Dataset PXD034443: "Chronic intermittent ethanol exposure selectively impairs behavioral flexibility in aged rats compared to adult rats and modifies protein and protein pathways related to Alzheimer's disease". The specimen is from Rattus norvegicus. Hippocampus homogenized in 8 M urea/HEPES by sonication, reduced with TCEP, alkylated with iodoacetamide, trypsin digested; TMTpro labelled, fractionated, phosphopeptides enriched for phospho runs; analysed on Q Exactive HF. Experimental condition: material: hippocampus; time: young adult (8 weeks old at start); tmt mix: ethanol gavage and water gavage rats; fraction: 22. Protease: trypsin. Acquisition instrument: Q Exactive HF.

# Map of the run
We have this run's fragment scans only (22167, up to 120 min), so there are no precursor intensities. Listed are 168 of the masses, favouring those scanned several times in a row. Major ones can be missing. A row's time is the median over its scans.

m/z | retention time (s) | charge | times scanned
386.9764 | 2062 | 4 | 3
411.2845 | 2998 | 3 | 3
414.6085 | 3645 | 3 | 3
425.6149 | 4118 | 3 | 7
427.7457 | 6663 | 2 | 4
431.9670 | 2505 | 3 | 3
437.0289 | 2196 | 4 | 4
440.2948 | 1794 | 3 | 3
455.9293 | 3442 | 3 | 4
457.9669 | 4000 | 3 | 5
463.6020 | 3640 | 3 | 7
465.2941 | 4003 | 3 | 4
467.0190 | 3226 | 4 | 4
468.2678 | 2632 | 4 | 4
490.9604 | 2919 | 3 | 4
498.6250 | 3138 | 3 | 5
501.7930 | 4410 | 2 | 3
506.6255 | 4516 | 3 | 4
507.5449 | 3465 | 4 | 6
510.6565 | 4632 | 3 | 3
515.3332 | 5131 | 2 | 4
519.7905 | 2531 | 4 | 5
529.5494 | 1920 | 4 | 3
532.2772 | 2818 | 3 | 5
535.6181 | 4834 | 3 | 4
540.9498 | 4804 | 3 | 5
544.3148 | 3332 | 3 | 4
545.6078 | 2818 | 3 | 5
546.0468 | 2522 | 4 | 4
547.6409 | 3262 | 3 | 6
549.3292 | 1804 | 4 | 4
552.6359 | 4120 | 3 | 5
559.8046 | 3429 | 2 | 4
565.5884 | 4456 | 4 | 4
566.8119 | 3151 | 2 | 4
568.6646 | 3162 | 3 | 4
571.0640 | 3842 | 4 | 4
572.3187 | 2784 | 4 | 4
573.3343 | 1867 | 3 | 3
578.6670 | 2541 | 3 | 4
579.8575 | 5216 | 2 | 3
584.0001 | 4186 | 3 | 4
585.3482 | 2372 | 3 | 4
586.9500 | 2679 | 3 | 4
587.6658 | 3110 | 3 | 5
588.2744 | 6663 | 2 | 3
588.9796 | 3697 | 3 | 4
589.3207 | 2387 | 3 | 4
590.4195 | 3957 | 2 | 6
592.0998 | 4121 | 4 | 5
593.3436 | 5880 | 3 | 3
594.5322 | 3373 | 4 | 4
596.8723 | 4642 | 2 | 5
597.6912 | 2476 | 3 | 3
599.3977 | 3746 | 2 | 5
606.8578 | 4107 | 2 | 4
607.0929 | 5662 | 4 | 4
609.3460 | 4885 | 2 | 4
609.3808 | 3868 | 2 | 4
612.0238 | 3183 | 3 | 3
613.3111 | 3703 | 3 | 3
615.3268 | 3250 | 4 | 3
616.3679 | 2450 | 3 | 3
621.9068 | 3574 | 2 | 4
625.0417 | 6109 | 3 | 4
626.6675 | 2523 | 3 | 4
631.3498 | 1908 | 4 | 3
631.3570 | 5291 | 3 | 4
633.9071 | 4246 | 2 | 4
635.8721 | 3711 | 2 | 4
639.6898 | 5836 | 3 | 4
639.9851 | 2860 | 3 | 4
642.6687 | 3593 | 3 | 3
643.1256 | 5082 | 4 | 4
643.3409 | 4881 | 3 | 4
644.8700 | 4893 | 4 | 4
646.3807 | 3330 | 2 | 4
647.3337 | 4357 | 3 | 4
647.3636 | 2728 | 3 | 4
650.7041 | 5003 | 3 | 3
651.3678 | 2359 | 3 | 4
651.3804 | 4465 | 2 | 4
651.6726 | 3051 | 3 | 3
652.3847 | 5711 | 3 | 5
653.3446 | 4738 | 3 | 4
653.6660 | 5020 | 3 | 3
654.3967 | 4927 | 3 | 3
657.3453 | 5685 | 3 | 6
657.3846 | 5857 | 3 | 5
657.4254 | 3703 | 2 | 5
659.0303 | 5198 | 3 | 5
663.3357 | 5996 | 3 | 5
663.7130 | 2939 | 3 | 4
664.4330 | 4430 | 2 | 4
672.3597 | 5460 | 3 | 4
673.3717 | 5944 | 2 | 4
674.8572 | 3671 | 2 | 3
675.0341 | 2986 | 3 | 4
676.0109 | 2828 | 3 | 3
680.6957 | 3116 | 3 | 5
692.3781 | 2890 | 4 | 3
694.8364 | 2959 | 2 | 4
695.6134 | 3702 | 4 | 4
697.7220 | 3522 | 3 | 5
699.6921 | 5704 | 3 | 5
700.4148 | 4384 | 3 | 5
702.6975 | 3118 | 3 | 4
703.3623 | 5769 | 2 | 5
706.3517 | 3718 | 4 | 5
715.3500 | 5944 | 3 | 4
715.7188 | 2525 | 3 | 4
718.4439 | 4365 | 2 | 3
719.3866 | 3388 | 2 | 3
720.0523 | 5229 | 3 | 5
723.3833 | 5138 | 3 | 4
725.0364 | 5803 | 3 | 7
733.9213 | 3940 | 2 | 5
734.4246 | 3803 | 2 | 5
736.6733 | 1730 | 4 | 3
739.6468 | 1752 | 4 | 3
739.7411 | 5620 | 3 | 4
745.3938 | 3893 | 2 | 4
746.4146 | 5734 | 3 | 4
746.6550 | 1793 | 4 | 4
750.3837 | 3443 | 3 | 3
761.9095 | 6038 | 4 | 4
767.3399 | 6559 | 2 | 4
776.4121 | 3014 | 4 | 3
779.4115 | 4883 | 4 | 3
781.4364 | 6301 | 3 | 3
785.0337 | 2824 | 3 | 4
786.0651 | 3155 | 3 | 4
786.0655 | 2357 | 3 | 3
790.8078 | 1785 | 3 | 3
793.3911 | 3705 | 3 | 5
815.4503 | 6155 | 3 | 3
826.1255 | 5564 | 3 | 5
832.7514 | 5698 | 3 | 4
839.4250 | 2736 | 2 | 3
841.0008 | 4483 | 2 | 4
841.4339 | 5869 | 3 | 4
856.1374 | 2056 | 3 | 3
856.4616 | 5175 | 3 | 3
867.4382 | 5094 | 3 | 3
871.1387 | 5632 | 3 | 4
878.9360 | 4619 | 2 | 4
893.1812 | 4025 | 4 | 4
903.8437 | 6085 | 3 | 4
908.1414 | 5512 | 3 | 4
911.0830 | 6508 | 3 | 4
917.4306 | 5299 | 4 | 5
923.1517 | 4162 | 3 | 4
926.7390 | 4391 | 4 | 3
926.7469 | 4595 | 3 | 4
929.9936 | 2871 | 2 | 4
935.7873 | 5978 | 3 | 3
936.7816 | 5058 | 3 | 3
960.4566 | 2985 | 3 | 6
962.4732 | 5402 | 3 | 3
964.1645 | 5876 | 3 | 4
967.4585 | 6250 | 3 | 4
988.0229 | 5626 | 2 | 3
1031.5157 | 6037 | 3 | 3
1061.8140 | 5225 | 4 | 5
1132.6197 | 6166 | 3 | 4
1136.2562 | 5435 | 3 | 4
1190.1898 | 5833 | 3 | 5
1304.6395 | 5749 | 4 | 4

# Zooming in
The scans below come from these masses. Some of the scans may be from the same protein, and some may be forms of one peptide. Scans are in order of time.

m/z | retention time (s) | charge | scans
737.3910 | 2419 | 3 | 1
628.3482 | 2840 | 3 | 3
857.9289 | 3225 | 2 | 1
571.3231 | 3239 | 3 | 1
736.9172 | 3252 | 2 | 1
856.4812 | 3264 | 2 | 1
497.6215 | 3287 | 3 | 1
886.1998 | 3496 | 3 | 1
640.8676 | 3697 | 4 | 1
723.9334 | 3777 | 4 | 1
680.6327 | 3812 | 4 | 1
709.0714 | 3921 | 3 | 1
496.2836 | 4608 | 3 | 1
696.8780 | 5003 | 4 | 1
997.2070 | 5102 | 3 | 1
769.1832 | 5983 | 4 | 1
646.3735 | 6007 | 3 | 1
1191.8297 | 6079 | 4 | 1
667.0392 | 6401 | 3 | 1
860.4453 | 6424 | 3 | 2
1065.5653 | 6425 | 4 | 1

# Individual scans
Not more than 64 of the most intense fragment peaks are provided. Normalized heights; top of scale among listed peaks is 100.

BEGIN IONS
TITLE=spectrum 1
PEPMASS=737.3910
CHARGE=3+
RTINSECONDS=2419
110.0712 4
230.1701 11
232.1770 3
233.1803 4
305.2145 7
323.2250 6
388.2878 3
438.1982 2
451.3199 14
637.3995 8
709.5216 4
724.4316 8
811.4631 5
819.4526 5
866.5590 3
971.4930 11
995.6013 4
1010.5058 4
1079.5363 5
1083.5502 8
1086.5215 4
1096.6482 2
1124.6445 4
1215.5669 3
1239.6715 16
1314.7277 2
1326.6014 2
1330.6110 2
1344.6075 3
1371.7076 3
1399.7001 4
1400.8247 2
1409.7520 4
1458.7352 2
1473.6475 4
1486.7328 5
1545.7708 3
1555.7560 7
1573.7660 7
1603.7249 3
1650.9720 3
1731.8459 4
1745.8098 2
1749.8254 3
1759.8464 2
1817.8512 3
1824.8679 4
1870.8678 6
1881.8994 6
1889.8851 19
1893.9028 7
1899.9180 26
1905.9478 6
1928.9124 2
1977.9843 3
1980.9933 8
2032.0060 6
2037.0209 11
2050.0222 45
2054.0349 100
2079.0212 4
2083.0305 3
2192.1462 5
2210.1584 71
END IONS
Rank 1: [TMTpro]-K[TMTpro]EEEDC[Carbamidomethyl]SSWK[TMTpro]
ID confidence: confident, 99%
Also possible: none
Annotation: y1 at 451.32, y2 at 637.40, y3 at 724.43, y4 at 811.46, y5 at 971.49, y6 at 1086.52, y7 at 1215.57, y8 at 1344.61, y9 at 1473.65, b2 at 866.56, b3 at 995.60, b4 at 1124.64, b5 at 1239.67, b6 at 1399.70, b7 at 1486.73, b8 at 1573.77, b9 at 1759.85, y8-H2O at 1326.60, b8-H2O at 1555.76, a1 at 709.52, a4 at 1096.65, a6 at 1371.71, a7 at 1458.74, a8 at 1545.77, a9 at 1731.85, precursor at 2210.16, intact tag at 305.21

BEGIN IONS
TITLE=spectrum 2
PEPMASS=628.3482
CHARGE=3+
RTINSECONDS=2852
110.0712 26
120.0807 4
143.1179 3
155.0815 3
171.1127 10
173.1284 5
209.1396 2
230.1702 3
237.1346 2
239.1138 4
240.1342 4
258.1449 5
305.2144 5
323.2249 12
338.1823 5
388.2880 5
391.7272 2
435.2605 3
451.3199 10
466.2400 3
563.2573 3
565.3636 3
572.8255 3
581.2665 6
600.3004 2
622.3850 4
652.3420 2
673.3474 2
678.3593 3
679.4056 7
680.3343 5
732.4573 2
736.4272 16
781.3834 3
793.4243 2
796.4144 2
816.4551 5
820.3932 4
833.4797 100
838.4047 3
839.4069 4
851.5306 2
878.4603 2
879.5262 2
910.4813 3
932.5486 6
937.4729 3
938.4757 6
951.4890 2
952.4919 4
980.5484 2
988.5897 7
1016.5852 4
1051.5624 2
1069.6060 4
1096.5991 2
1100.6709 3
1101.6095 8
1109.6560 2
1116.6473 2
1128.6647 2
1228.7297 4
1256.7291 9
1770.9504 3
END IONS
Rank 1: IGSLDNITHVPGGGNK[TMTpro]
ID confidence: confident, 99%
Also possible: none
Annotation: y1 at 451.32, y2 at 565.36, y3 at 622.39, y4 at 679.41, y5 at 736.43, y6 at 833.48, y7 at 932.55, y8 at 1069.61, b2 at 171.11, b3 at 258.14, b6 at 600.30, b9 at 951.49, y6-NH3 at 816.46, b3-H2O at 240.13, b8-H2O at 796.41, a2 at 143.12, internal PG at 155.08, internal HV-CO at 209.14, internal HV at 237.13, internal TH at 239.11, internal THV at 338.18, internal NITH at 466.24, imm. H at 110.07, intact tag at 305.21

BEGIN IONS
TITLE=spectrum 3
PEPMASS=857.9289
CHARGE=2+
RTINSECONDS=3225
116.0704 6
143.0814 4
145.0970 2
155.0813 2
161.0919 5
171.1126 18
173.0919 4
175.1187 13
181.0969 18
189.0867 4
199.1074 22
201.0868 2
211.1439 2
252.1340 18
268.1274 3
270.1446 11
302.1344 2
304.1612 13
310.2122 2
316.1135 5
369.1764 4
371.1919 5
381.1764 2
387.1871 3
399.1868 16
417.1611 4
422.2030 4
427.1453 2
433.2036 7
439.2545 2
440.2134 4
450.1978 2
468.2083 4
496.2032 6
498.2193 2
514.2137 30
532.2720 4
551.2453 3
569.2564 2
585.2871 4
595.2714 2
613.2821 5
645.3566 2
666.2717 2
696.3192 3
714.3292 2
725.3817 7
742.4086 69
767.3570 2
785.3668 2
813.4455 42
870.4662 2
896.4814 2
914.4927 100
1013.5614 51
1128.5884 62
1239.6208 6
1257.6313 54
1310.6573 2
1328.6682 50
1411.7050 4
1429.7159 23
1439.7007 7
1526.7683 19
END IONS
Rank 1: STPTAEDVTAPLVEER
ID confidence: confident, 99%
Also possible: none
Annotation: y1 at 175.12, y2 at 304.16, y3 at 433.20, y4 at 532.27, y5 at 645.36, y6 at 742.41, y7 at 813.45, y8 at 914.49, y9 at 1013.56, y10 at 1128.59, y11 at 1257.63, y12 at 1328.67, y13 at 1429.72, y14 at 1526.77, b2 at 189.09, b4 at 387.19, b14 at 1411.71, y6-NH3 at 725.38, y8-H2O at 896.48, y11-H2O at 1239.62, y12-H2O at 1310.66, b3-H2O at 268.13, b4-H2O at 369.18, b5-H2O at 440.21, b6-H2O at 569.26, a2 at 161.09, internal TA-CO at 145.10, internal TA-H2O at 155.08, internal TP-CO at 171.11, internal TA at 173.09, internal TP-H2O at 181.10, internal TP at 199.11, internal AE at 201.09, internal PL at 211.14, internal PTA-H2O at 252.13, internal PTA at 270.14, internal TAE at 302.13, internal PLV at 310.21, internal AED at 316.11, internal TPTA at 371.19, internal PTAE at 399.19, internal TAED at 417.16, internal PLVE at 439.25, internal PTAED at 514.21, internal PTAEDV at 613.28

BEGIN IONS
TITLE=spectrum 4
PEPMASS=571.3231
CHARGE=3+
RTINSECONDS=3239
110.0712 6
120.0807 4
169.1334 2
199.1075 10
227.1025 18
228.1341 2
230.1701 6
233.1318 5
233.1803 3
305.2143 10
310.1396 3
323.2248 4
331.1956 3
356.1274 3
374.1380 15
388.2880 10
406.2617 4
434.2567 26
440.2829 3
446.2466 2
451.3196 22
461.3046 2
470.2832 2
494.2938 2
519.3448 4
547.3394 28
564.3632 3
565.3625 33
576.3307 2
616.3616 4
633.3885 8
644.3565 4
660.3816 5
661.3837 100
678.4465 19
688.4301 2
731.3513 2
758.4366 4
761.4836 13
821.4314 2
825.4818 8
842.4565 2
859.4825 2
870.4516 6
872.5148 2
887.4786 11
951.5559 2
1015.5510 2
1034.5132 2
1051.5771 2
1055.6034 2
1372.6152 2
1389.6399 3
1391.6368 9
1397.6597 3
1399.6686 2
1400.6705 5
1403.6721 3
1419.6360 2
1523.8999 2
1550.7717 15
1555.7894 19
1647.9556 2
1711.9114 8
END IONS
Rank 1: [TMTpro]-EINPEM[Oxidation]LNK[TMTpro]
ID confidence: confident, 99%
Also possible: none
Annotation: y1 at 451.32, y2 at 565.36, y3 at 678.45, y4 at 825.48, y6 at 1051.58, b1 at 434.26, b2 at 547.34, b3 at 661.38, b4 at 758.44, b5 at 887.48, b6 at 1034.51, y4-CH4SO at 761.48, b3-NH3 at 644.36, b5-NH3 at 870.45, a1 at 406.26, a2 at 519.34, a3 at 633.39, a5 at 859.48, internal PE-CO at 199.11, internal PE at 227.10, internal IN at 228.13, internal PEM[Oxidation]-H2O at 356.13, internal PEM[Oxidation] at 374.14, intact tag at 305.21

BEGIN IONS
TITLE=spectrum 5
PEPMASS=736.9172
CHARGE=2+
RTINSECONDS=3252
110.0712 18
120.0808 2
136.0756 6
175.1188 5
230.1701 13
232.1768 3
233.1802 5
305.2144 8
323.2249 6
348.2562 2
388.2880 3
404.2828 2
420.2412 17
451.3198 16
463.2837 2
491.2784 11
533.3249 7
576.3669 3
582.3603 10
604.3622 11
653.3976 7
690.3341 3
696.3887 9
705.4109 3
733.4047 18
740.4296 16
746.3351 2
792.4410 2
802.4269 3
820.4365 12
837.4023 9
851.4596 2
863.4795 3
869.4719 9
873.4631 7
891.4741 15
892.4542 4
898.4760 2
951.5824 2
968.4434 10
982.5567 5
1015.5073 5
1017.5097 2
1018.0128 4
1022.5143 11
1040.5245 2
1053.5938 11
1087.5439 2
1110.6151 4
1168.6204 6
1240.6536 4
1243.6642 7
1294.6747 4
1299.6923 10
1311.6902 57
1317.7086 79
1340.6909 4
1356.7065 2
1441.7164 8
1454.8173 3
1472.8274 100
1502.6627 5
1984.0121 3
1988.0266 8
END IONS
Rank 1: [TMTpro]-DALESAMK[TMTpro]
ID confidence: confident, 99%
Also possible: none
Annotation: y1 at 451.32, y2 at 582.36, y3 at 653.40, y4 at 740.43, y5 at 869.47, y6 at 982.56, y7 at 1053.59, b1 at 420.24, b2 at 491.28, b3 at 604.36, b4 at 733.40, b5 at 820.44, b6 at 891.47, b7 at 1022.51, y5-H2O at 851.46, b5-H2O at 802.43, b6-H2O at 873.46, a2 at 463.28, a3 at 576.37, a4 at 705.41, a5 at 792.44, a6 at 863.48, precursor at 1472.83, intact tag at 305.21

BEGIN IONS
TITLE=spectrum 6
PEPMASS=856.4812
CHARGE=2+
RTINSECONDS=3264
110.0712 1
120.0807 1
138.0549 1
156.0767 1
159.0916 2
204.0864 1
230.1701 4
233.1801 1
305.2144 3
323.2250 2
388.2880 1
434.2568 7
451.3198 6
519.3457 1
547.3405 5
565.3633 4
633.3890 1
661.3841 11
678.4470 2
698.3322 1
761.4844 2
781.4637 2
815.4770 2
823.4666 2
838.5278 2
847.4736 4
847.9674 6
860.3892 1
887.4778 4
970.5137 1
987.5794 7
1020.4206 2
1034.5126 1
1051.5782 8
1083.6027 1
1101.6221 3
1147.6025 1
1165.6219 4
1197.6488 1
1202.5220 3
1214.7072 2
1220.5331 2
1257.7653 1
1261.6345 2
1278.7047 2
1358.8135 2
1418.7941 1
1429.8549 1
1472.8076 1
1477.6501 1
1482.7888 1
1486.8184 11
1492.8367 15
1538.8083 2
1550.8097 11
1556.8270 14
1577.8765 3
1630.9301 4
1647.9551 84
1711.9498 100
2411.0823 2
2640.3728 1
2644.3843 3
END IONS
The same neutral mass as scan 4, at another charge and at about the same time. The peaks in common include scan 4's b2, b3, b5, b6, y1, y2, y3 and y6.
Rank 1: [TMTpro]-EINPEM[Oxidation]LNK[TMTpro]
ID confidence: confident, 99%
Also possible: none
Annotation: y1 at 451.32, y2 at 565.36, y3 at 678.45, y6 at 1051.58, y7 at 1165.62, y8 at 1278.70, b1 at 434.26, b2 at 547.34, b3 at 661.38, b5 at 887.48, b6 at 1034.51, b7 at 1147.60, b8 at 1261.63, y4-CH4SO at 761.48, y6-CH4SO at 987.58, y7-CH4SO at 1101.62, y8-CH4SO at 1214.71, b6-CH4SO at 970.51, b7-CH4SO at 1083.60, b8-CH4SO at 1197.65, a2 at 519.35, a3 at 633.39, precursor-H2O++ at 847.47, precursor-NH3++ at 847.97, precursor at 1711.95, intact tag at 305.21

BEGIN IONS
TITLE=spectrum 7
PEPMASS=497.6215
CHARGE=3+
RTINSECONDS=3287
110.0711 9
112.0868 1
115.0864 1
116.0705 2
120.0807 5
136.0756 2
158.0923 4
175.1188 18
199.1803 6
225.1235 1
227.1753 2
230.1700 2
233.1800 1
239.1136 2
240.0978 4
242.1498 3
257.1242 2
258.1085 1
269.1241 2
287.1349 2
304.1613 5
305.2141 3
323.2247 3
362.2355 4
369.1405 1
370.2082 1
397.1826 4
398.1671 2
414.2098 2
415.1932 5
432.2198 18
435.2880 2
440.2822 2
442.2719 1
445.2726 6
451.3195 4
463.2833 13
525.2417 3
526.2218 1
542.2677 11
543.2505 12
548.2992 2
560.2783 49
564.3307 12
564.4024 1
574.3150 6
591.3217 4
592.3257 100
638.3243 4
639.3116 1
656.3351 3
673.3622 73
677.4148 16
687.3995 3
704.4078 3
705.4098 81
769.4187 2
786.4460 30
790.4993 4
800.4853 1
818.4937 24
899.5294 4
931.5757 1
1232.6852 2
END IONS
Rank 1: [TMTpro]-GTELLLQQER
ID confidence: confident, 99%
Also possible: none
Annotation: y1 at 175.12, y2 at 304.16, y3 at 432.22, y4 at 560.28, y5 at 673.36, y6 at 786.45, y7 at 899.53, b1 at 362.24, b2 at 463.28, b3 at 592.33, b4 at 705.41, b5 at 818.49, b6 at 931.58, y1-NH3 at 158.09, y2-NH3 at 287.13, y3-H2O at 414.21, y3-NH3 at 415.19, y4-H2O at 542.27, y4-NH3 at 543.25, y5-NH3 at 656.34, y6-NH3 at 769.42, b2-H2O at 445.27, b3-H2O at 574.32, b4-H2O at 687.40, b5-H2O at 800.49, a2 at 435.29, a3 at 564.33, a4 at 677.41, a5 at 790.50, internal LL-CO at 199.18, internal LL at 227.18, internal QE-H2O at 240.10, internal LQ at 242.15, internal QQ at 257.12, internal QE at 258.11, internal LQQ at 370.21, imm. R-NH3 at 112.09, intact tag at 305.21

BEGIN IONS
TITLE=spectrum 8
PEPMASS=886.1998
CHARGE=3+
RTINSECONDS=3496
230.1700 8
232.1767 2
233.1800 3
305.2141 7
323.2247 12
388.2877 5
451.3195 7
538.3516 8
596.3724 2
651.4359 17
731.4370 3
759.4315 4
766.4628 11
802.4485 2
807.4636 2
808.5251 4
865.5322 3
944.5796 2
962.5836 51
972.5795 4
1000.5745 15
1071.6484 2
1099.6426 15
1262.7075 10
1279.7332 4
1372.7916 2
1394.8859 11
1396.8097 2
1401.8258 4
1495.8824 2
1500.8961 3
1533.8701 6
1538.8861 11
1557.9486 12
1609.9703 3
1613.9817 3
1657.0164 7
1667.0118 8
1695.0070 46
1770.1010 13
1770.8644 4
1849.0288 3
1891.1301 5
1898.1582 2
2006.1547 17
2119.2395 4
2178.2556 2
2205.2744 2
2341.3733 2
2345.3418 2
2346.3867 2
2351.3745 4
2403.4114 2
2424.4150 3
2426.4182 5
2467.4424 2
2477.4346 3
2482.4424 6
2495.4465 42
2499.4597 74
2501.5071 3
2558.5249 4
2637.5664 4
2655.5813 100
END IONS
Rank 1: [TMTpro]-PGGGSVQIVYK[TMTpro]PVDLSK[TMTpro]
ID confidence: confident, 99%
Also possible: none
Annotation: y1 at 451.32, y2 at 538.35, y3 at 651.44, y4 at 766.46, y5 at 865.53, y6 at 962.58, y7 at 1394.89, y8 at 1557.95, y9 at 1657.02, y10 at 1770.10, y11 at 1898.16, b6 at 759.43, b8 at 1000.57, b9 at 1099.64, b10 at 1262.71, b11 at 1695.01, b13 at 1891.13, b14 at 2006.15, b15 at 2119.24, y6-H2O at 944.58, a6 at 731.44, a8 at 972.58, a9 at 1071.65, a11 at 1667.01, internal YK[TMTpro] at 596.37, internal IVYK[TMTpro] at 808.53, intact tag at 305.21

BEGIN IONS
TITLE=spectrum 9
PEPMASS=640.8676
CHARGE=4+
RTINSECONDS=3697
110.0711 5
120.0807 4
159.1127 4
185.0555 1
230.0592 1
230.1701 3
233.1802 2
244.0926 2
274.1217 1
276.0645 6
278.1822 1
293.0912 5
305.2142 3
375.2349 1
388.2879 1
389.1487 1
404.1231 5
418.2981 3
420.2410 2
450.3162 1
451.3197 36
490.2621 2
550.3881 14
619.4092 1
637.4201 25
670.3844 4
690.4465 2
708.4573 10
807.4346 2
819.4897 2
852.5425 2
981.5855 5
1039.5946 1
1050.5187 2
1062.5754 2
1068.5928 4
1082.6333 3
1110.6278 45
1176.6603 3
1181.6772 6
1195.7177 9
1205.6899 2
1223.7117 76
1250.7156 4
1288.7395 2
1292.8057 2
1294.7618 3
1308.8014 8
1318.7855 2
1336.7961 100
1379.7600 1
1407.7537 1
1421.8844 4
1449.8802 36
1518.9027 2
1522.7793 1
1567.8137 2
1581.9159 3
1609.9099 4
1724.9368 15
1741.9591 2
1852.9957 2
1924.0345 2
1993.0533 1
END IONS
Rank 1: [TMTpro]-DK[TMTpro]EEILIC[Carbamidomethyl]DQASVK[TMTpro]
ID confidence: confident, 99%
Also possible: none
Annotation: y1 at 451.32, y2 at 550.39, y3 at 637.42, y4 at 708.46, b1 at 420.24, b2 at 852.54, b3 at 981.59, b4 at 1110.63, b5 at 1223.71, b6 at 1336.80, b7 at 1449.88, b8 at 1609.91, b9 at 1724.94, b10 at 1853.00, b11 at 1924.03, y3-H2O at 619.41, y4-H2O at 690.45, y5-NH3 at 819.49, b6-H2O at 1318.79, b12-H2O at 1993.05, a4 at 1082.63, a5 at 1195.72, a6 at 1308.80, a7 at 1421.88, a8 at 1581.92, internal DQ at 244.09, internal IC[Carbamidomethyl] at 274.12, internal C[Carbamidomethyl]D at 276.06, internal IC[Carbamidomethyl]D at 389.15, internal C[Carbamidomethyl]DQ at 404.12, intact tag at 305.21

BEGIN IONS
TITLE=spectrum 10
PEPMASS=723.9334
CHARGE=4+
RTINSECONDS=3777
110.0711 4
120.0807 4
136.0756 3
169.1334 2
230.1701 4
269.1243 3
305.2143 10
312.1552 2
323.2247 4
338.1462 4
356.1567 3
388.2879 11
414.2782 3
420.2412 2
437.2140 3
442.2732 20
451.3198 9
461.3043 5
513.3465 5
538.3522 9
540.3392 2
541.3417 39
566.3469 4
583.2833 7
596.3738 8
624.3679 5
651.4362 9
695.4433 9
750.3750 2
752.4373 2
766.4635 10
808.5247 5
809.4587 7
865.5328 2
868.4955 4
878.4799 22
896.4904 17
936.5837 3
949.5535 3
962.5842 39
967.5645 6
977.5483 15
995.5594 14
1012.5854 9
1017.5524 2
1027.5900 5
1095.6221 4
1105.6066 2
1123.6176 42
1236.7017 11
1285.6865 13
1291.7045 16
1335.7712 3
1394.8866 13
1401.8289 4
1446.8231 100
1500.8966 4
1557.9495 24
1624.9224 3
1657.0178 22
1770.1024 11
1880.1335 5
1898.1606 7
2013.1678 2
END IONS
Against scan 8, the neutral mass is about 236.13 Da heavier. The peaks in common include that scan's y4, y5, y6, y7, y8, y9, y10 and y11. Shifted by that mass: that scan's b6 to 995.56 (b8 here), b8 to 1236.70 (b10 here), b9 to 1335.77 (b11 here).
Rank 1: [TMTpro]-HVPGGGSVQIVYK[TMTpro]PVDLSK[TMTpro]
ID confidence: confident, 99%
Also possible: none
Annotation: y1 at 451.32, y2 at 538.35, y3 at 651.44, y4 at 766.46, y5 at 865.53, y6 at 962.58, y7 at 1394.89, y8 at 1557.95, y9 at 1657.02, y10 at 1770.10, y11 at 1898.16, b1 at 442.27, b2 at 541.34, b5 at 752.44, b6 at 809.46, b7 at 896.49, b8 at 995.56, b9 at 1123.62, b10 at 1236.70, b11 at 1335.77, y11-H2O at 1880.13, b7-H2O at 878.48, b8-H2O at 977.55, b9-H2O at 1105.61, a1 at 414.28, a2 at 513.35, a7 at 868.50, a8 at 967.56, a9 at 1095.62, internal PGGG at 269.12, internal PVD at 312.16, internal PGGGS at 356.16, internal YK[TMTpro] at 596.37, internal VYK[TMTpro] at 695.44, internal IVYK[TMTpro] at 808.52, imm. H at 110.07, imm. Y at 136.08, intact tag at 305.21

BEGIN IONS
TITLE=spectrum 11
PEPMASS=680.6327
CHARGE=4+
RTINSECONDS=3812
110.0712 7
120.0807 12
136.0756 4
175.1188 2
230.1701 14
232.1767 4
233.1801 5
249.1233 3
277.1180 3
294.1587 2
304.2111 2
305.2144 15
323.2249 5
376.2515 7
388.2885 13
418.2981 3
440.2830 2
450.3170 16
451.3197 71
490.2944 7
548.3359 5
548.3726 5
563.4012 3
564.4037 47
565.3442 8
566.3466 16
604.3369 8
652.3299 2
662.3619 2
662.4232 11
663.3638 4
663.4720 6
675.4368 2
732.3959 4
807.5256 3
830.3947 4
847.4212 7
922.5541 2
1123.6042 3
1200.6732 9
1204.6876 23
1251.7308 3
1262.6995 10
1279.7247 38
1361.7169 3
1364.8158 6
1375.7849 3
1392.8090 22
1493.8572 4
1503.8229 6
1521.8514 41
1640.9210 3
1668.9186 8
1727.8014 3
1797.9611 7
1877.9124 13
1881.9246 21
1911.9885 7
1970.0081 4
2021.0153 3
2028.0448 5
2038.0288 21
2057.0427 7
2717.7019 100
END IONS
Rank 1: [TMTpro]-ANNQDK[TMTpro]LEFEDGSVLK[TMTpro]
ID confidence: confident, 99%
Also possible: none
Annotation: y1 at 451.32, y2 at 564.40, y3 at 663.47, y5 at 807.53, y6 at 922.55, b1 at 376.25, b2 at 490.29, b3 at 604.34, b4 at 732.40, b5 at 847.42, b6 at 1279.72, b7 at 1392.81, b8 at 1521.85, b9 at 1668.92, b10 at 1797.96, b12 at 1970.01, b13 at 2057.04, b5-NH3 at 830.39, b6-NH3 at 1262.70, b7-NH3 at 1375.78, a6 at 1251.73, a7 at 1364.82, a8 at 1493.86, a9 at 1640.92, internal EF-CO at 249.12, internal EF at 277.12, internal DK[TMTpro] at 548.34, internal K[TMTpro]LE at 675.44, imm. F at 120.08, intact tag at 305.21

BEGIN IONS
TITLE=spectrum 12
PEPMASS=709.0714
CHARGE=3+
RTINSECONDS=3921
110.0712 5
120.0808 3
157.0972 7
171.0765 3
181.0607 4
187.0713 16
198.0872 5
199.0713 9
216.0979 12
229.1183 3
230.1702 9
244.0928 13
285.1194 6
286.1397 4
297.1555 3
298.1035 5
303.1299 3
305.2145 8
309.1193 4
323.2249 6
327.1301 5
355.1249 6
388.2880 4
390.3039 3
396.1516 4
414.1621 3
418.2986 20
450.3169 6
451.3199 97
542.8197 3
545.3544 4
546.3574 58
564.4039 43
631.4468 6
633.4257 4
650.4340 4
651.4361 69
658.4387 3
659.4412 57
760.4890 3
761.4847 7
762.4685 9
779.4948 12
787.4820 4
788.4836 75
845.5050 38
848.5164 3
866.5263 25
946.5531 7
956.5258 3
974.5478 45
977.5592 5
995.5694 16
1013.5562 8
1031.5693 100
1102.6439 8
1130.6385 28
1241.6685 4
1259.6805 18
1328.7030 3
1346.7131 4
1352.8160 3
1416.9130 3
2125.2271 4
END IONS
Rank 1: [TMTpro]-LQIEGEGVESQSIK[TMTpro]
ID confidence: confident, 99%
Also possible: none
Annotation: y1 at 451.32, y2 at 564.40, y3 at 651.44, y4 at 779.49, y5 at 866.53, y6 at 995.57, b1 at 418.30, b2 at 546.36, b3 at 659.44, b4 at 788.48, b5 at 845.51, b6 at 974.55, b7 at 1031.57, b8 at 1130.64, b9 at 1259.68, b10 at 1346.71, y3-H2O at 633.43, y4-H2O at 761.48, y4-NH3 at 762.47, y5-H2O at 848.52, y6-H2O at 977.56, b7-H2O at 1013.56, b9-H2O at 1241.67, b10-H2O at 1328.70, a1 at 390.30, a3 at 631.45, a4 at 760.49, a6 at 946.55, a8 at 1102.64, internal GV at 157.10, internal EG at 187.07, internal SQ-H2O at 198.09, internal SQ at 216.10, internal VE at 229.12, internal GEG at 244.09, internal SQS-H2O at 285.12, internal EGV at 286.14, internal SQS at 303.13, intact tag at 305.21

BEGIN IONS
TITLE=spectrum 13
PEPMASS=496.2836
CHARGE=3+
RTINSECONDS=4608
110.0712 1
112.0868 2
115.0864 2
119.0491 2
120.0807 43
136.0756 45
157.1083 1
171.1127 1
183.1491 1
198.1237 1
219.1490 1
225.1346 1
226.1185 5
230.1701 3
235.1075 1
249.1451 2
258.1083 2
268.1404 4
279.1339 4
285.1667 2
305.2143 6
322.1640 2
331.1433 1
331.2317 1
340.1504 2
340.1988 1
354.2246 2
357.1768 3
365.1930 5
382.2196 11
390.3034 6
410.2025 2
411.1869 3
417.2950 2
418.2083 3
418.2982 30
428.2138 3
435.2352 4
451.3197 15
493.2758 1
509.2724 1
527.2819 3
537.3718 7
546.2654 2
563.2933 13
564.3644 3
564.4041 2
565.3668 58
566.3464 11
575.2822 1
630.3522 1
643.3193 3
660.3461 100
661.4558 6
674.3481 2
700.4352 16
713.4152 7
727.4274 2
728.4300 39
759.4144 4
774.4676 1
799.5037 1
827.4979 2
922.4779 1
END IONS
Rank 1: [TMTpro]-LFYVPQRPY
ID confidence: confident, 99%
Also possible: none
Annotation: y2 at 279.13, y3 at 435.24, y4 at 563.29, y5 at 660.35, y6 at 759.41, y7 at 922.48, b1 at 418.30, b2 at 565.37, b3 at 728.43, b4 at 827.50, y3-NH3 at 418.21, y4-NH3 at 546.27, y5-NH3 at 643.32, y5-NH3++ at 322.16, a1 at 390.30, a2 at 537.37, a3 at 700.44, a4 at 799.50, internal PQ-CO at 198.12, internal PQ at 226.12, internal QR at 285.17, internal PQR at 382.22, imm. R-NH3 at 112.09, imm. F at 120.08, imm. Y at 136.08, intact tag at 305.21

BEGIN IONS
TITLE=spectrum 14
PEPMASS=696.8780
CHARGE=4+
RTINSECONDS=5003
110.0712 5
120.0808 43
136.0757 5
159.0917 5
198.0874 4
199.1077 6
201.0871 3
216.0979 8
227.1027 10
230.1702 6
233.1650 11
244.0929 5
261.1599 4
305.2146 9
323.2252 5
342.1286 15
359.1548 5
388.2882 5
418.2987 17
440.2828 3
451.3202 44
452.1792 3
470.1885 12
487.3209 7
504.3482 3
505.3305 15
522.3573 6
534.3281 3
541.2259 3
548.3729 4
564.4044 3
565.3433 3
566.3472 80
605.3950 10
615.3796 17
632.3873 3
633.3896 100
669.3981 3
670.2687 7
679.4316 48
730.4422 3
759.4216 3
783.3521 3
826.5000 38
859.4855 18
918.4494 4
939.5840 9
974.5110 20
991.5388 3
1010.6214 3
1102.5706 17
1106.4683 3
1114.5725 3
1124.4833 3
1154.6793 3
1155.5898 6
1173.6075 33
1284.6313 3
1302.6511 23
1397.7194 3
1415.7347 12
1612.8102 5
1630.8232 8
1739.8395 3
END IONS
Rank 1: [TMTpro]-LSQPEDQAEINTGSALFIDK[TMTpro]
ID confidence: confident, 99%
Also possible: none
Annotation: y1 at 451.32, y2 at 566.35, y3 at 679.43, y4 at 826.50, y5 at 939.58, y6 at 1010.62, y8 at 1154.68, b1 at 418.30, b2 at 505.33, b3 at 633.39, b4 at 730.44, b5 at 859.49, b6 at 974.51, b7 at 1102.57, b8 at 1173.61, b9 at 1302.65, b10 at 1415.73, b12 at 1630.82, b2-H2O at 487.32, b3-H2O at 615.38, b8-H2O at 1155.59, b9-H2O at 1284.63, b10-H2O at 1397.72, b12-H2O at 1612.81, a3 at 605.40, internal SQ-H2O at 198.09, internal PE-CO at 199.11, internal AE at 201.09, internal SQ at 216.10, internal PE at 227.10, internal LF-CO at 233.17, internal DQ at 244.09, internal LF at 261.16, internal PED at 342.13, internal QPED at 470.19, internal PEDQA at 541.23, internal PEDQAE at 670.27, imm. F at 120.08, intact tag at 305.21

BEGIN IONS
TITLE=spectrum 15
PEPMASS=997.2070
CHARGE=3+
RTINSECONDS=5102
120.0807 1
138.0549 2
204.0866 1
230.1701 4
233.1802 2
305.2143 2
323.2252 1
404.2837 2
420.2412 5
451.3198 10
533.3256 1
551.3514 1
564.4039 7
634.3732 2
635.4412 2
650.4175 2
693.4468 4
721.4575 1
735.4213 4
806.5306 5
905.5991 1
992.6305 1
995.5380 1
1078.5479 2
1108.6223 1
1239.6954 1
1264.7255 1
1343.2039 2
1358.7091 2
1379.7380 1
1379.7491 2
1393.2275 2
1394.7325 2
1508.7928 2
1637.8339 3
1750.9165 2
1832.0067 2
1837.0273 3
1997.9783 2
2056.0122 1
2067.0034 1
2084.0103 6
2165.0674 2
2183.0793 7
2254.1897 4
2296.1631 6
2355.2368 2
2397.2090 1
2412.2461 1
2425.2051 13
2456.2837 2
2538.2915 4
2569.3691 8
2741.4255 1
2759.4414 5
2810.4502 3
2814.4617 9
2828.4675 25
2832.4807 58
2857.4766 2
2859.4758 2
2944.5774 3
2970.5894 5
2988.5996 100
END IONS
Rank 1: [TMTpro]-DLTTPYIRDEELSC[Carbamidomethyl]SVLELK[TMTpro]
ID confidence: confident, 99%
Also possible: none
Annotation: y1 at 451.32, y2 at 564.40, y3 at 693.45, y4 at 806.53, y5 at 905.60, y6 at 992.63, y8 at 1239.70, b1 at 420.24, b2 at 533.33, b3 at 634.37, b4 at 735.42, b6 at 995.54, b7 at 1108.62, b8 at 1264.73, b9 at 1379.75, b10 at 1508.79, b11 at 1637.83, b12 at 1750.92, b14 at 1997.98, b15-H2O at 2067.00, intact tag at 305.21

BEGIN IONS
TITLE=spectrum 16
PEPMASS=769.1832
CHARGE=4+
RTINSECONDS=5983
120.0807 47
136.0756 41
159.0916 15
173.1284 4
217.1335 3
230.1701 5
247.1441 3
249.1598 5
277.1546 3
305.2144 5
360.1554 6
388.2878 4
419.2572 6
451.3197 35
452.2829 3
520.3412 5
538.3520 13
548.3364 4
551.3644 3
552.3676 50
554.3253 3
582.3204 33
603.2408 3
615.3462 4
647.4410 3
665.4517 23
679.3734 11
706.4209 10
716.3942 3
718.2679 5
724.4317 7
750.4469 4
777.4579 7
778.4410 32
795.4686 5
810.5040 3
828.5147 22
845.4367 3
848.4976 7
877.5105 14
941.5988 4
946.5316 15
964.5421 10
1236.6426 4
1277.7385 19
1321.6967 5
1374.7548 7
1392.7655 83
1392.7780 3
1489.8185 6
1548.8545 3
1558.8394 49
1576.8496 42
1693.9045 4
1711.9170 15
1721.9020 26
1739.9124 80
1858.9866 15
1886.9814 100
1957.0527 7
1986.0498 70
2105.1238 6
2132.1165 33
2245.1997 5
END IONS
Rank 1: [TMTpro]-FYTEK[TMTpro]DPSYFVFLYLTK[TMTpro]
ID confidence: confident, 99%
Also possible: none
Annotation: y1 at 451.32, y2 at 552.37, y3 at 665.45, y4 at 828.51, y5 at 941.60, b1 at 452.28, b2 at 615.35, b3 at 716.39, b4 at 845.44, b5 at 1277.74, b6 at 1392.77, b7 at 1489.82, b8 at 1576.85, b9 at 1739.91, b10 at 1886.98, b11 at 1986.05, y3-H2O at 647.44, y4-H2O at 810.50, b6-H2O at 1374.75, b8-H2O at 1558.84, b9-H2O at 1721.90, a8 at 1548.85, a9 at 1711.92, a10 at 1858.99, internal FV at 247.14, internal LY-CO at 249.16, internal LY at 277.15, internal K[TMTpro]D-CO at 520.34, internal K[TMTpro]D at 548.34, imm. F at 120.08, imm. Y at 136.08, intact tag at 305.21

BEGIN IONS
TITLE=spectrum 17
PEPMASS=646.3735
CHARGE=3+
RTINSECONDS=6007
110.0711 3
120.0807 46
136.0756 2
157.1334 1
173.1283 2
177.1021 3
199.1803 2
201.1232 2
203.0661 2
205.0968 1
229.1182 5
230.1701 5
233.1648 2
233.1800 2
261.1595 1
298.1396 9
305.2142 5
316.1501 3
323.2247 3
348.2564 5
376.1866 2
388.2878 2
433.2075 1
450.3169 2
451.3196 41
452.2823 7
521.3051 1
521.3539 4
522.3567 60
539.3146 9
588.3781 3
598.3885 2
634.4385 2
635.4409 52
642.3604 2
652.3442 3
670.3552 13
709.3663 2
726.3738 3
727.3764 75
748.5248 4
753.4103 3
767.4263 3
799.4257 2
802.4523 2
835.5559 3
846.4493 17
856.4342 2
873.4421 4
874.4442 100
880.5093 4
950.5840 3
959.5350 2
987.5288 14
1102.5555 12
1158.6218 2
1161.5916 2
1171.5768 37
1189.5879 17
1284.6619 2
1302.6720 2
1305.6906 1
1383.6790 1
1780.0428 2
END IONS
Rank 1: [TMTpro]-FSMGFIDSIIAK[TMTpro]
ID confidence: confident, 99%
Also possible: none
Annotation: y1 at 451.32, y2 at 522.36, y3 at 635.44, y4 at 748.52, y5 at 835.56, y6 at 950.58, b1 at 452.28, b2 at 539.31, b3 at 670.36, b4 at 727.38, b5 at 874.44, b6 at 987.53, b7 at 1102.56, b8 at 1189.59, b9 at 1302.67, b2-H2O at 521.31, b3-H2O at 652.34, b4-H2O at 709.37, b5-H2O at 856.43, b8-H2O at 1171.58, b9-H2O at 1284.66, a3 at 642.36, a5 at 846.45, a6 at 959.54, a8 at 1161.59, internal SI-CO at 173.13, internal GF-CO at 177.10, internal SI at 201.12, internal DS at 203.07, internal GF at 205.10, internal ID at 229.12, internal FI-CO at 233.16, internal FI at 261.16, internal IDS-H2O at 298.14, internal IDS at 316.15, internal FID at 376.19, internal GFID at 433.21, imm. F at 120.08, intact tag at 305.21

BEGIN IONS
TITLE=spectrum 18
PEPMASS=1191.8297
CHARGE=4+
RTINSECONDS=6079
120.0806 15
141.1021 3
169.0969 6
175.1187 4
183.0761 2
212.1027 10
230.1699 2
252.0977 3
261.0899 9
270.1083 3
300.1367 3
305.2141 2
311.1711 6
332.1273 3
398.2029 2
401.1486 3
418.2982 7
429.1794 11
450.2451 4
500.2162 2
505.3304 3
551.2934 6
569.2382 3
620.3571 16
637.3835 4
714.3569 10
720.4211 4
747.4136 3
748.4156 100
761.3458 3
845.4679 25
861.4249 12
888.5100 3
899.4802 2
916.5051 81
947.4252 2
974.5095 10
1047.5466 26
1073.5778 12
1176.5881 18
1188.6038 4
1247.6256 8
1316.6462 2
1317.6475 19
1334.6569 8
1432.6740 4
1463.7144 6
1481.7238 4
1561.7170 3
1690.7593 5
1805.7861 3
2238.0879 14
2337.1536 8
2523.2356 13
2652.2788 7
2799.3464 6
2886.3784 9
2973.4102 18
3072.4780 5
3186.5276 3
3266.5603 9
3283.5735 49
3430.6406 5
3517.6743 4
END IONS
Rank 1: [TMTpro]-LSDQPAMEASFPNVSSFEWVK[TMTpro]DEEDEDVLFYTFQR
ID confidence: confident, 99%
Also possible: none
Annotation: y1 at 175.12, y3 at 450.25, y4 at 551.29, y5 at 714.36, y6 at 861.42, y7 at 974.51, y8 at 1073.58, y9 at 1188.60, y10 at 1317.65, y11 at 1432.67, y12 at 1561.72, y13 at 1690.76, y14 at 1805.79, y15 at 2238.09, y16 at 2337.15, y17 at 2523.24, y18 at 2652.28, y19 at 2799.35, y20 at 2886.38, y21 at 2973.41, y22 at 3072.48, y23 at 3186.53, y24 at 3283.57, y25 at 3430.64, y26 at 3517.67, b1 at 418.30, b2 at 505.33, b3 at 620.36, b4 at 748.42, b5 at 845.47, b6 at 916.51, b7 at 1047.55, b8 at 1176.59, b9 at 1247.63, b10 at 1334.66, b11 at 1481.72, y24-NH3 at 3266.56, b6-NH3 at 899.48, b10-H2O at 1316.65, b11-H2O at 1463.71, a4 at 720.42, a6 at 888.51, internal PA-CO at 141.10, internal PA at 169.10, internal PN at 212.10, internal ME at 261.09, internal PAM at 300.14, internal PNV at 311.17, internal AME at 332.13, internal PNVS at 398.20, internal PAME at 429.18, internal PAMEA at 500.22, imm. F at 120.08, intact tag at 305.21

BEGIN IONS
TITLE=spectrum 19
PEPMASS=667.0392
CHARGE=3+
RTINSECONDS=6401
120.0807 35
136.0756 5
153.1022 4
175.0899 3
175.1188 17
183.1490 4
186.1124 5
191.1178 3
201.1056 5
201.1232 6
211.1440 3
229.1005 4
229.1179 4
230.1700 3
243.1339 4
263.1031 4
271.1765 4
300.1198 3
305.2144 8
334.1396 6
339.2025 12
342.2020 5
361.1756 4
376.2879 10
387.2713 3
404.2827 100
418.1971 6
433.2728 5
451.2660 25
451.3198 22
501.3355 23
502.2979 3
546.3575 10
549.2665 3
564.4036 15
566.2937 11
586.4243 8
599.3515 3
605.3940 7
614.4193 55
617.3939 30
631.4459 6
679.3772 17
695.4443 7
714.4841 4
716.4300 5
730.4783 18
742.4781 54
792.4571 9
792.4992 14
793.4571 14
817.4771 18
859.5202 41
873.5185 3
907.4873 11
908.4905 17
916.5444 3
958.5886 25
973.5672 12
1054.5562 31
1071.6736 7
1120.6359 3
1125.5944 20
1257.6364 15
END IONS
Rank 1: [TMTpro]-VPLQMAFDLIDYLR picked at isotope +1
ID confidence: confident, 99%
Also possible: none
Annotation: y1 at 175.12, y3 at 451.27, y4 at 566.29, y5 at 679.38, y6 at 792.46, y7 at 907.49, y8 at 1054.56, y9 at 1125.59, b1 at 404.28, b2 at 501.34, b3 at 614.42, b4 at 742.48, b5 at 873.52, y2-NH3 at 271.18, y4-NH3 at 549.27, a1 at 376.29, a3 at 586.42, a4 at 714.48, internal PL-CO at 183.15, internal DL-CO at 201.12, internal PL at 211.14, internal DL at 229.12, internal FD at 263.10, internal AFD at 334.14, internal PLQ at 339.20, internal DLI at 342.20, imm. F at 120.08, imm. Y at 136.08, intact tag at 305.21, y6 iso1 at 793.46, y7 iso1 at 908.49

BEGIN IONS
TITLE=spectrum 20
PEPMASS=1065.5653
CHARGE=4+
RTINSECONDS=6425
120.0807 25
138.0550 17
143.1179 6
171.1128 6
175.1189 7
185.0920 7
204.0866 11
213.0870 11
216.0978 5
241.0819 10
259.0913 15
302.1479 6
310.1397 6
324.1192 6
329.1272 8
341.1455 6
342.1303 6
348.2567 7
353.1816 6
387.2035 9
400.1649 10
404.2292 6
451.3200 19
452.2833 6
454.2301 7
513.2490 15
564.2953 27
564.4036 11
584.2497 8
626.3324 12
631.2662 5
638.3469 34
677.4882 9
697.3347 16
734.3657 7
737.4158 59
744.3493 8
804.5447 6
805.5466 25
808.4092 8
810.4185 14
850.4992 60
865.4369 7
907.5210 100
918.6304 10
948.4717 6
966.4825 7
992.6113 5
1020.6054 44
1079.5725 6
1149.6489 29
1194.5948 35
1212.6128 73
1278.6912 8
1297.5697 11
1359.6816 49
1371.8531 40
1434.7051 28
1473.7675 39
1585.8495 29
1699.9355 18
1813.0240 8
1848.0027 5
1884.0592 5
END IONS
Rank 1: [TMTpro]-FADVLGLEEETLGSVPSPAC[Carbamidomethyl]ALLLLFPLTAQHENFR
ID confidence: fairly confident, 90%
Also possible: none
Annotation: y1 at 175.12, y10 at 1212.61, y11 at 1359.68, y13 at 1585.85, b1 at 452.28, b3 at 638.35, b4 at 737.42, b5 at 850.50, b6 at 907.52, b7 at 1020.61, b8 at 1149.65, b9 at 1278.69, b32++ at 1848.00, y10-H2O at 1194.59, a7 at 992.61, internal LG-CO at 143.12, internal LG at 171.11, internal PS at 185.09, internal EE-H2O at 241.08, internal EE at 259.09, internal PAC[Carbamidomethyl] at 329.13, internal PSPA at 353.18, internal PAC[Carbamidomethyl]A at 400.16, internal PAC[Carbamidomethyl]AL at 513.25, internal PSPAC[Carbamidomethyl]A at 584.25, internal PAC[Carbamidomethyl]ALL at 626.33, imm. F at 120.08

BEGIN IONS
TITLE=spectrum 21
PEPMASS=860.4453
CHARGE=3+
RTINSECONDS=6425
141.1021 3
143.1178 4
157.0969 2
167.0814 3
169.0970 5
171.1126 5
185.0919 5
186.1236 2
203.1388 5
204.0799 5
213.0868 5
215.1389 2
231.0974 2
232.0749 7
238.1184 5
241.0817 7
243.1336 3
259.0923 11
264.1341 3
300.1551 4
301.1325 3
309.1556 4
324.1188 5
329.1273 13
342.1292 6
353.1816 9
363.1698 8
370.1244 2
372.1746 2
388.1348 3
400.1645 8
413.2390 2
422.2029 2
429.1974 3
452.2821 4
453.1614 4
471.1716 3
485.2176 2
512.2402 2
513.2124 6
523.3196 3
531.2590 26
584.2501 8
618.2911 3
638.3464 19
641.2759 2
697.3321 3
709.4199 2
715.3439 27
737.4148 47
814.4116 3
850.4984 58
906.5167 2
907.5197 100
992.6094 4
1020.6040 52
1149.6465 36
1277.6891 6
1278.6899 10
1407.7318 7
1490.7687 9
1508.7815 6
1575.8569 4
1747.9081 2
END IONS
Against scan 20, the neutral mass is about 1679.92 Da lighter. Shared peaks include scan 20's b1, b3, b4, b5, b6, b7, b8 and b9.
Rank 1: [TMTpro]-FADVLGLEEETLGSVPSPAC[Carbamidomethyl]AL
ID confidence: confident, 99%
Also possible: none
Annotation: y2 at 203.14, y3 at 363.17, y5 at 531.26, y6 at 618.29, y7 at 715.34, y8 at 814.41, b1 at 452.28, b2 at 523.32, b3 at 638.35, b4 at 737.41, b5 at 850.50, b6 at 907.52, b7 at 1020.60, b8 at 1149.65, b9 at 1278.69, b10 at 1407.73, b11 at 1508.78, y7-H2O at 697.33, b11-H2O at 1490.77, b14-H2O at 1747.91, a4 at 709.42, a7 at 992.61, internal PA-CO at 141.10, internal LG-CO at 143.12, internal PS-CO at 157.10, internal PS-H2O at 167.08, internal PA at 169.10, internal LG at 171.11, internal PS at 185.09, internal AC[Carbamidomethyl]-CO at 204.08, internal ET-H2O at 213.09, internal TL at 215.14, internal ET at 231.10, internal AC[Carbamidomethyl] at 232.07, internal EE-H2O at 241.08, internal LE at 243.13, internal EE at 259.09, internal GLE at 300.16, internal PAC[Carbamidomethyl] at 329.13, internal PSPA at 353.18, internal EEE-H2O at 370.12, internal LEE at 372.17, internal EEE at 388.13, internal PAC[Carbamidomethyl]A at 400.16, internal LGLE at 413.24, internal GLEE at 429.20, internal PSPAC[Carbamidomethyl] at 513.21, internal PSPAC[Carbamidomethyl]A at 584.25

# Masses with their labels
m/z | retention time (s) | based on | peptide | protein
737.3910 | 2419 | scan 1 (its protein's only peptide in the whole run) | [TMTpro]-K[TMTpro]EEEDC[Carbamidomethyl]SSWK[TMTpro] | Camk1g (rests on one peptide)
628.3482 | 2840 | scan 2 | IGSLDNITHVPGGGNK[TMTpro] | Mapt
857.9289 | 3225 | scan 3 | STPTAEDVTAPLVEER | Mapt
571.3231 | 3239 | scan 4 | [TMTpro]-EINPEM[Oxidation]LNK[TMTpro] | Uchl1
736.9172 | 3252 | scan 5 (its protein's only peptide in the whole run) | [TMTpro]-DALESAMK[TMTpro] | Sec16a (rests on one peptide)
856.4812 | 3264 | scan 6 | [TMTpro]-EINPEM[Oxidation]LNK[TMTpro] | Uchl1
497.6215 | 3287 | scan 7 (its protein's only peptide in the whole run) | [TMTpro]-GTELLLQQER | Lnpep (rests on one peptide)
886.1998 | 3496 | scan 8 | [TMTpro]-PGGGSVQIVYK[TMTpro]PVDLSK[TMTpro] | Mapt
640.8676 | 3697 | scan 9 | [TMTpro]-DK[TMTpro]EEILIC[Carbamidomethyl]DQASVK[TMTpro] | Ubqln4
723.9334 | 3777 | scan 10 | [TMTpro]-HVPGGGSVQIVYK[TMTpro]PVDLSK[TMTpro] | Mapt
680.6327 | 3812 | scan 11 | [TMTpro]-ANNQDK[TMTpro]LEFEDGSVLK[TMTpro] | Uchl1
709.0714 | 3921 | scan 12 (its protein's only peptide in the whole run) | [TMTpro]-LQIEGEGVESQSIK[TMTpro] | Samd12 (rests on one peptide)
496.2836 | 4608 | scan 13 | [TMTpro]-LFYVPQRPY | Abcd3
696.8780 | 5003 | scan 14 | [TMTpro]-LSQPEDQAEINTGSALFIDK[TMTpro] | Serpina3k
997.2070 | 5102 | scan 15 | [TMTpro]-DLTTPYIRDEELSC[Carbamidomethyl]SVLELK[TMTpro] | Serpina3k
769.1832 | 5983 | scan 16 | [TMTpro]-FYTEK[TMTpro]DPSYFVFLYLTK[TMTpro] | Prepl
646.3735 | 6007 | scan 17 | [TMTpro]-FSMGFIDSIIAK[TMTpro] | Abcd3
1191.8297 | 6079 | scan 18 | [TMTpro]-LSDQPAMEASFPNVSSFEWVK[TMTpro]DEEDEDVLFYTFQR | Prepl
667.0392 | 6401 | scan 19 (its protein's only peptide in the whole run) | [TMTpro]-VPLQMAFDLIDYLR picked at isotope +1 | Lnpep (rests on one peptide)
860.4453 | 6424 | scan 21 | [TMTpro]-FADVLGLEEETLGSVPSPAC[Carbamidomethyl]AL | Uchl1
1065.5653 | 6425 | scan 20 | [TMTpro]-FADVLGLEEETLGSVPSPAC[Carbamidomethyl]ALLLLFPLTAQHENFR | Uchl1

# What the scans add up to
- Scans 2, 3, 8 and 10: 4 peptides of Microtubule-associated protein (Mapt, F1LST4). These scans cover residues 57-72, 610-628 and 665-680 of its 775 residues.
- Scans 4, 6, 11, 20 and 21: 4 peptides of Ubiquitin carboxyl-terminal hydrolase isozyme L1 (Uchl1, Q00981). These scans cover residues 7-15, 28-63 and 100-115 of its 223 residues.
- Scans 7 and 19: 2 peptides of Leucyl-cystinyl aminopeptidase (Lnpep, P97629). These scans cover residues 625-634 and 744-757 of its 1025 residues.
- Scans 13 and 17: 2 peptides of ATP-binding cassette sub-family D member 3 (Abcd3, P16970). These scans cover residues 311-322 and 505-513 of its 659 residues.
- Scans 14 and 15: 2 peptides of Serine protease inhibitor A3K (Serpina3k, P05545). These scans cover residues 122-141 and 244-263 of its 416 residues.
- Scans 16 and 18: 2 peptides of Prolyl endopeptidase-like (Prepl, Q5HZA6). These scans cover residues 188-222 and 243-259 of its 726 residues.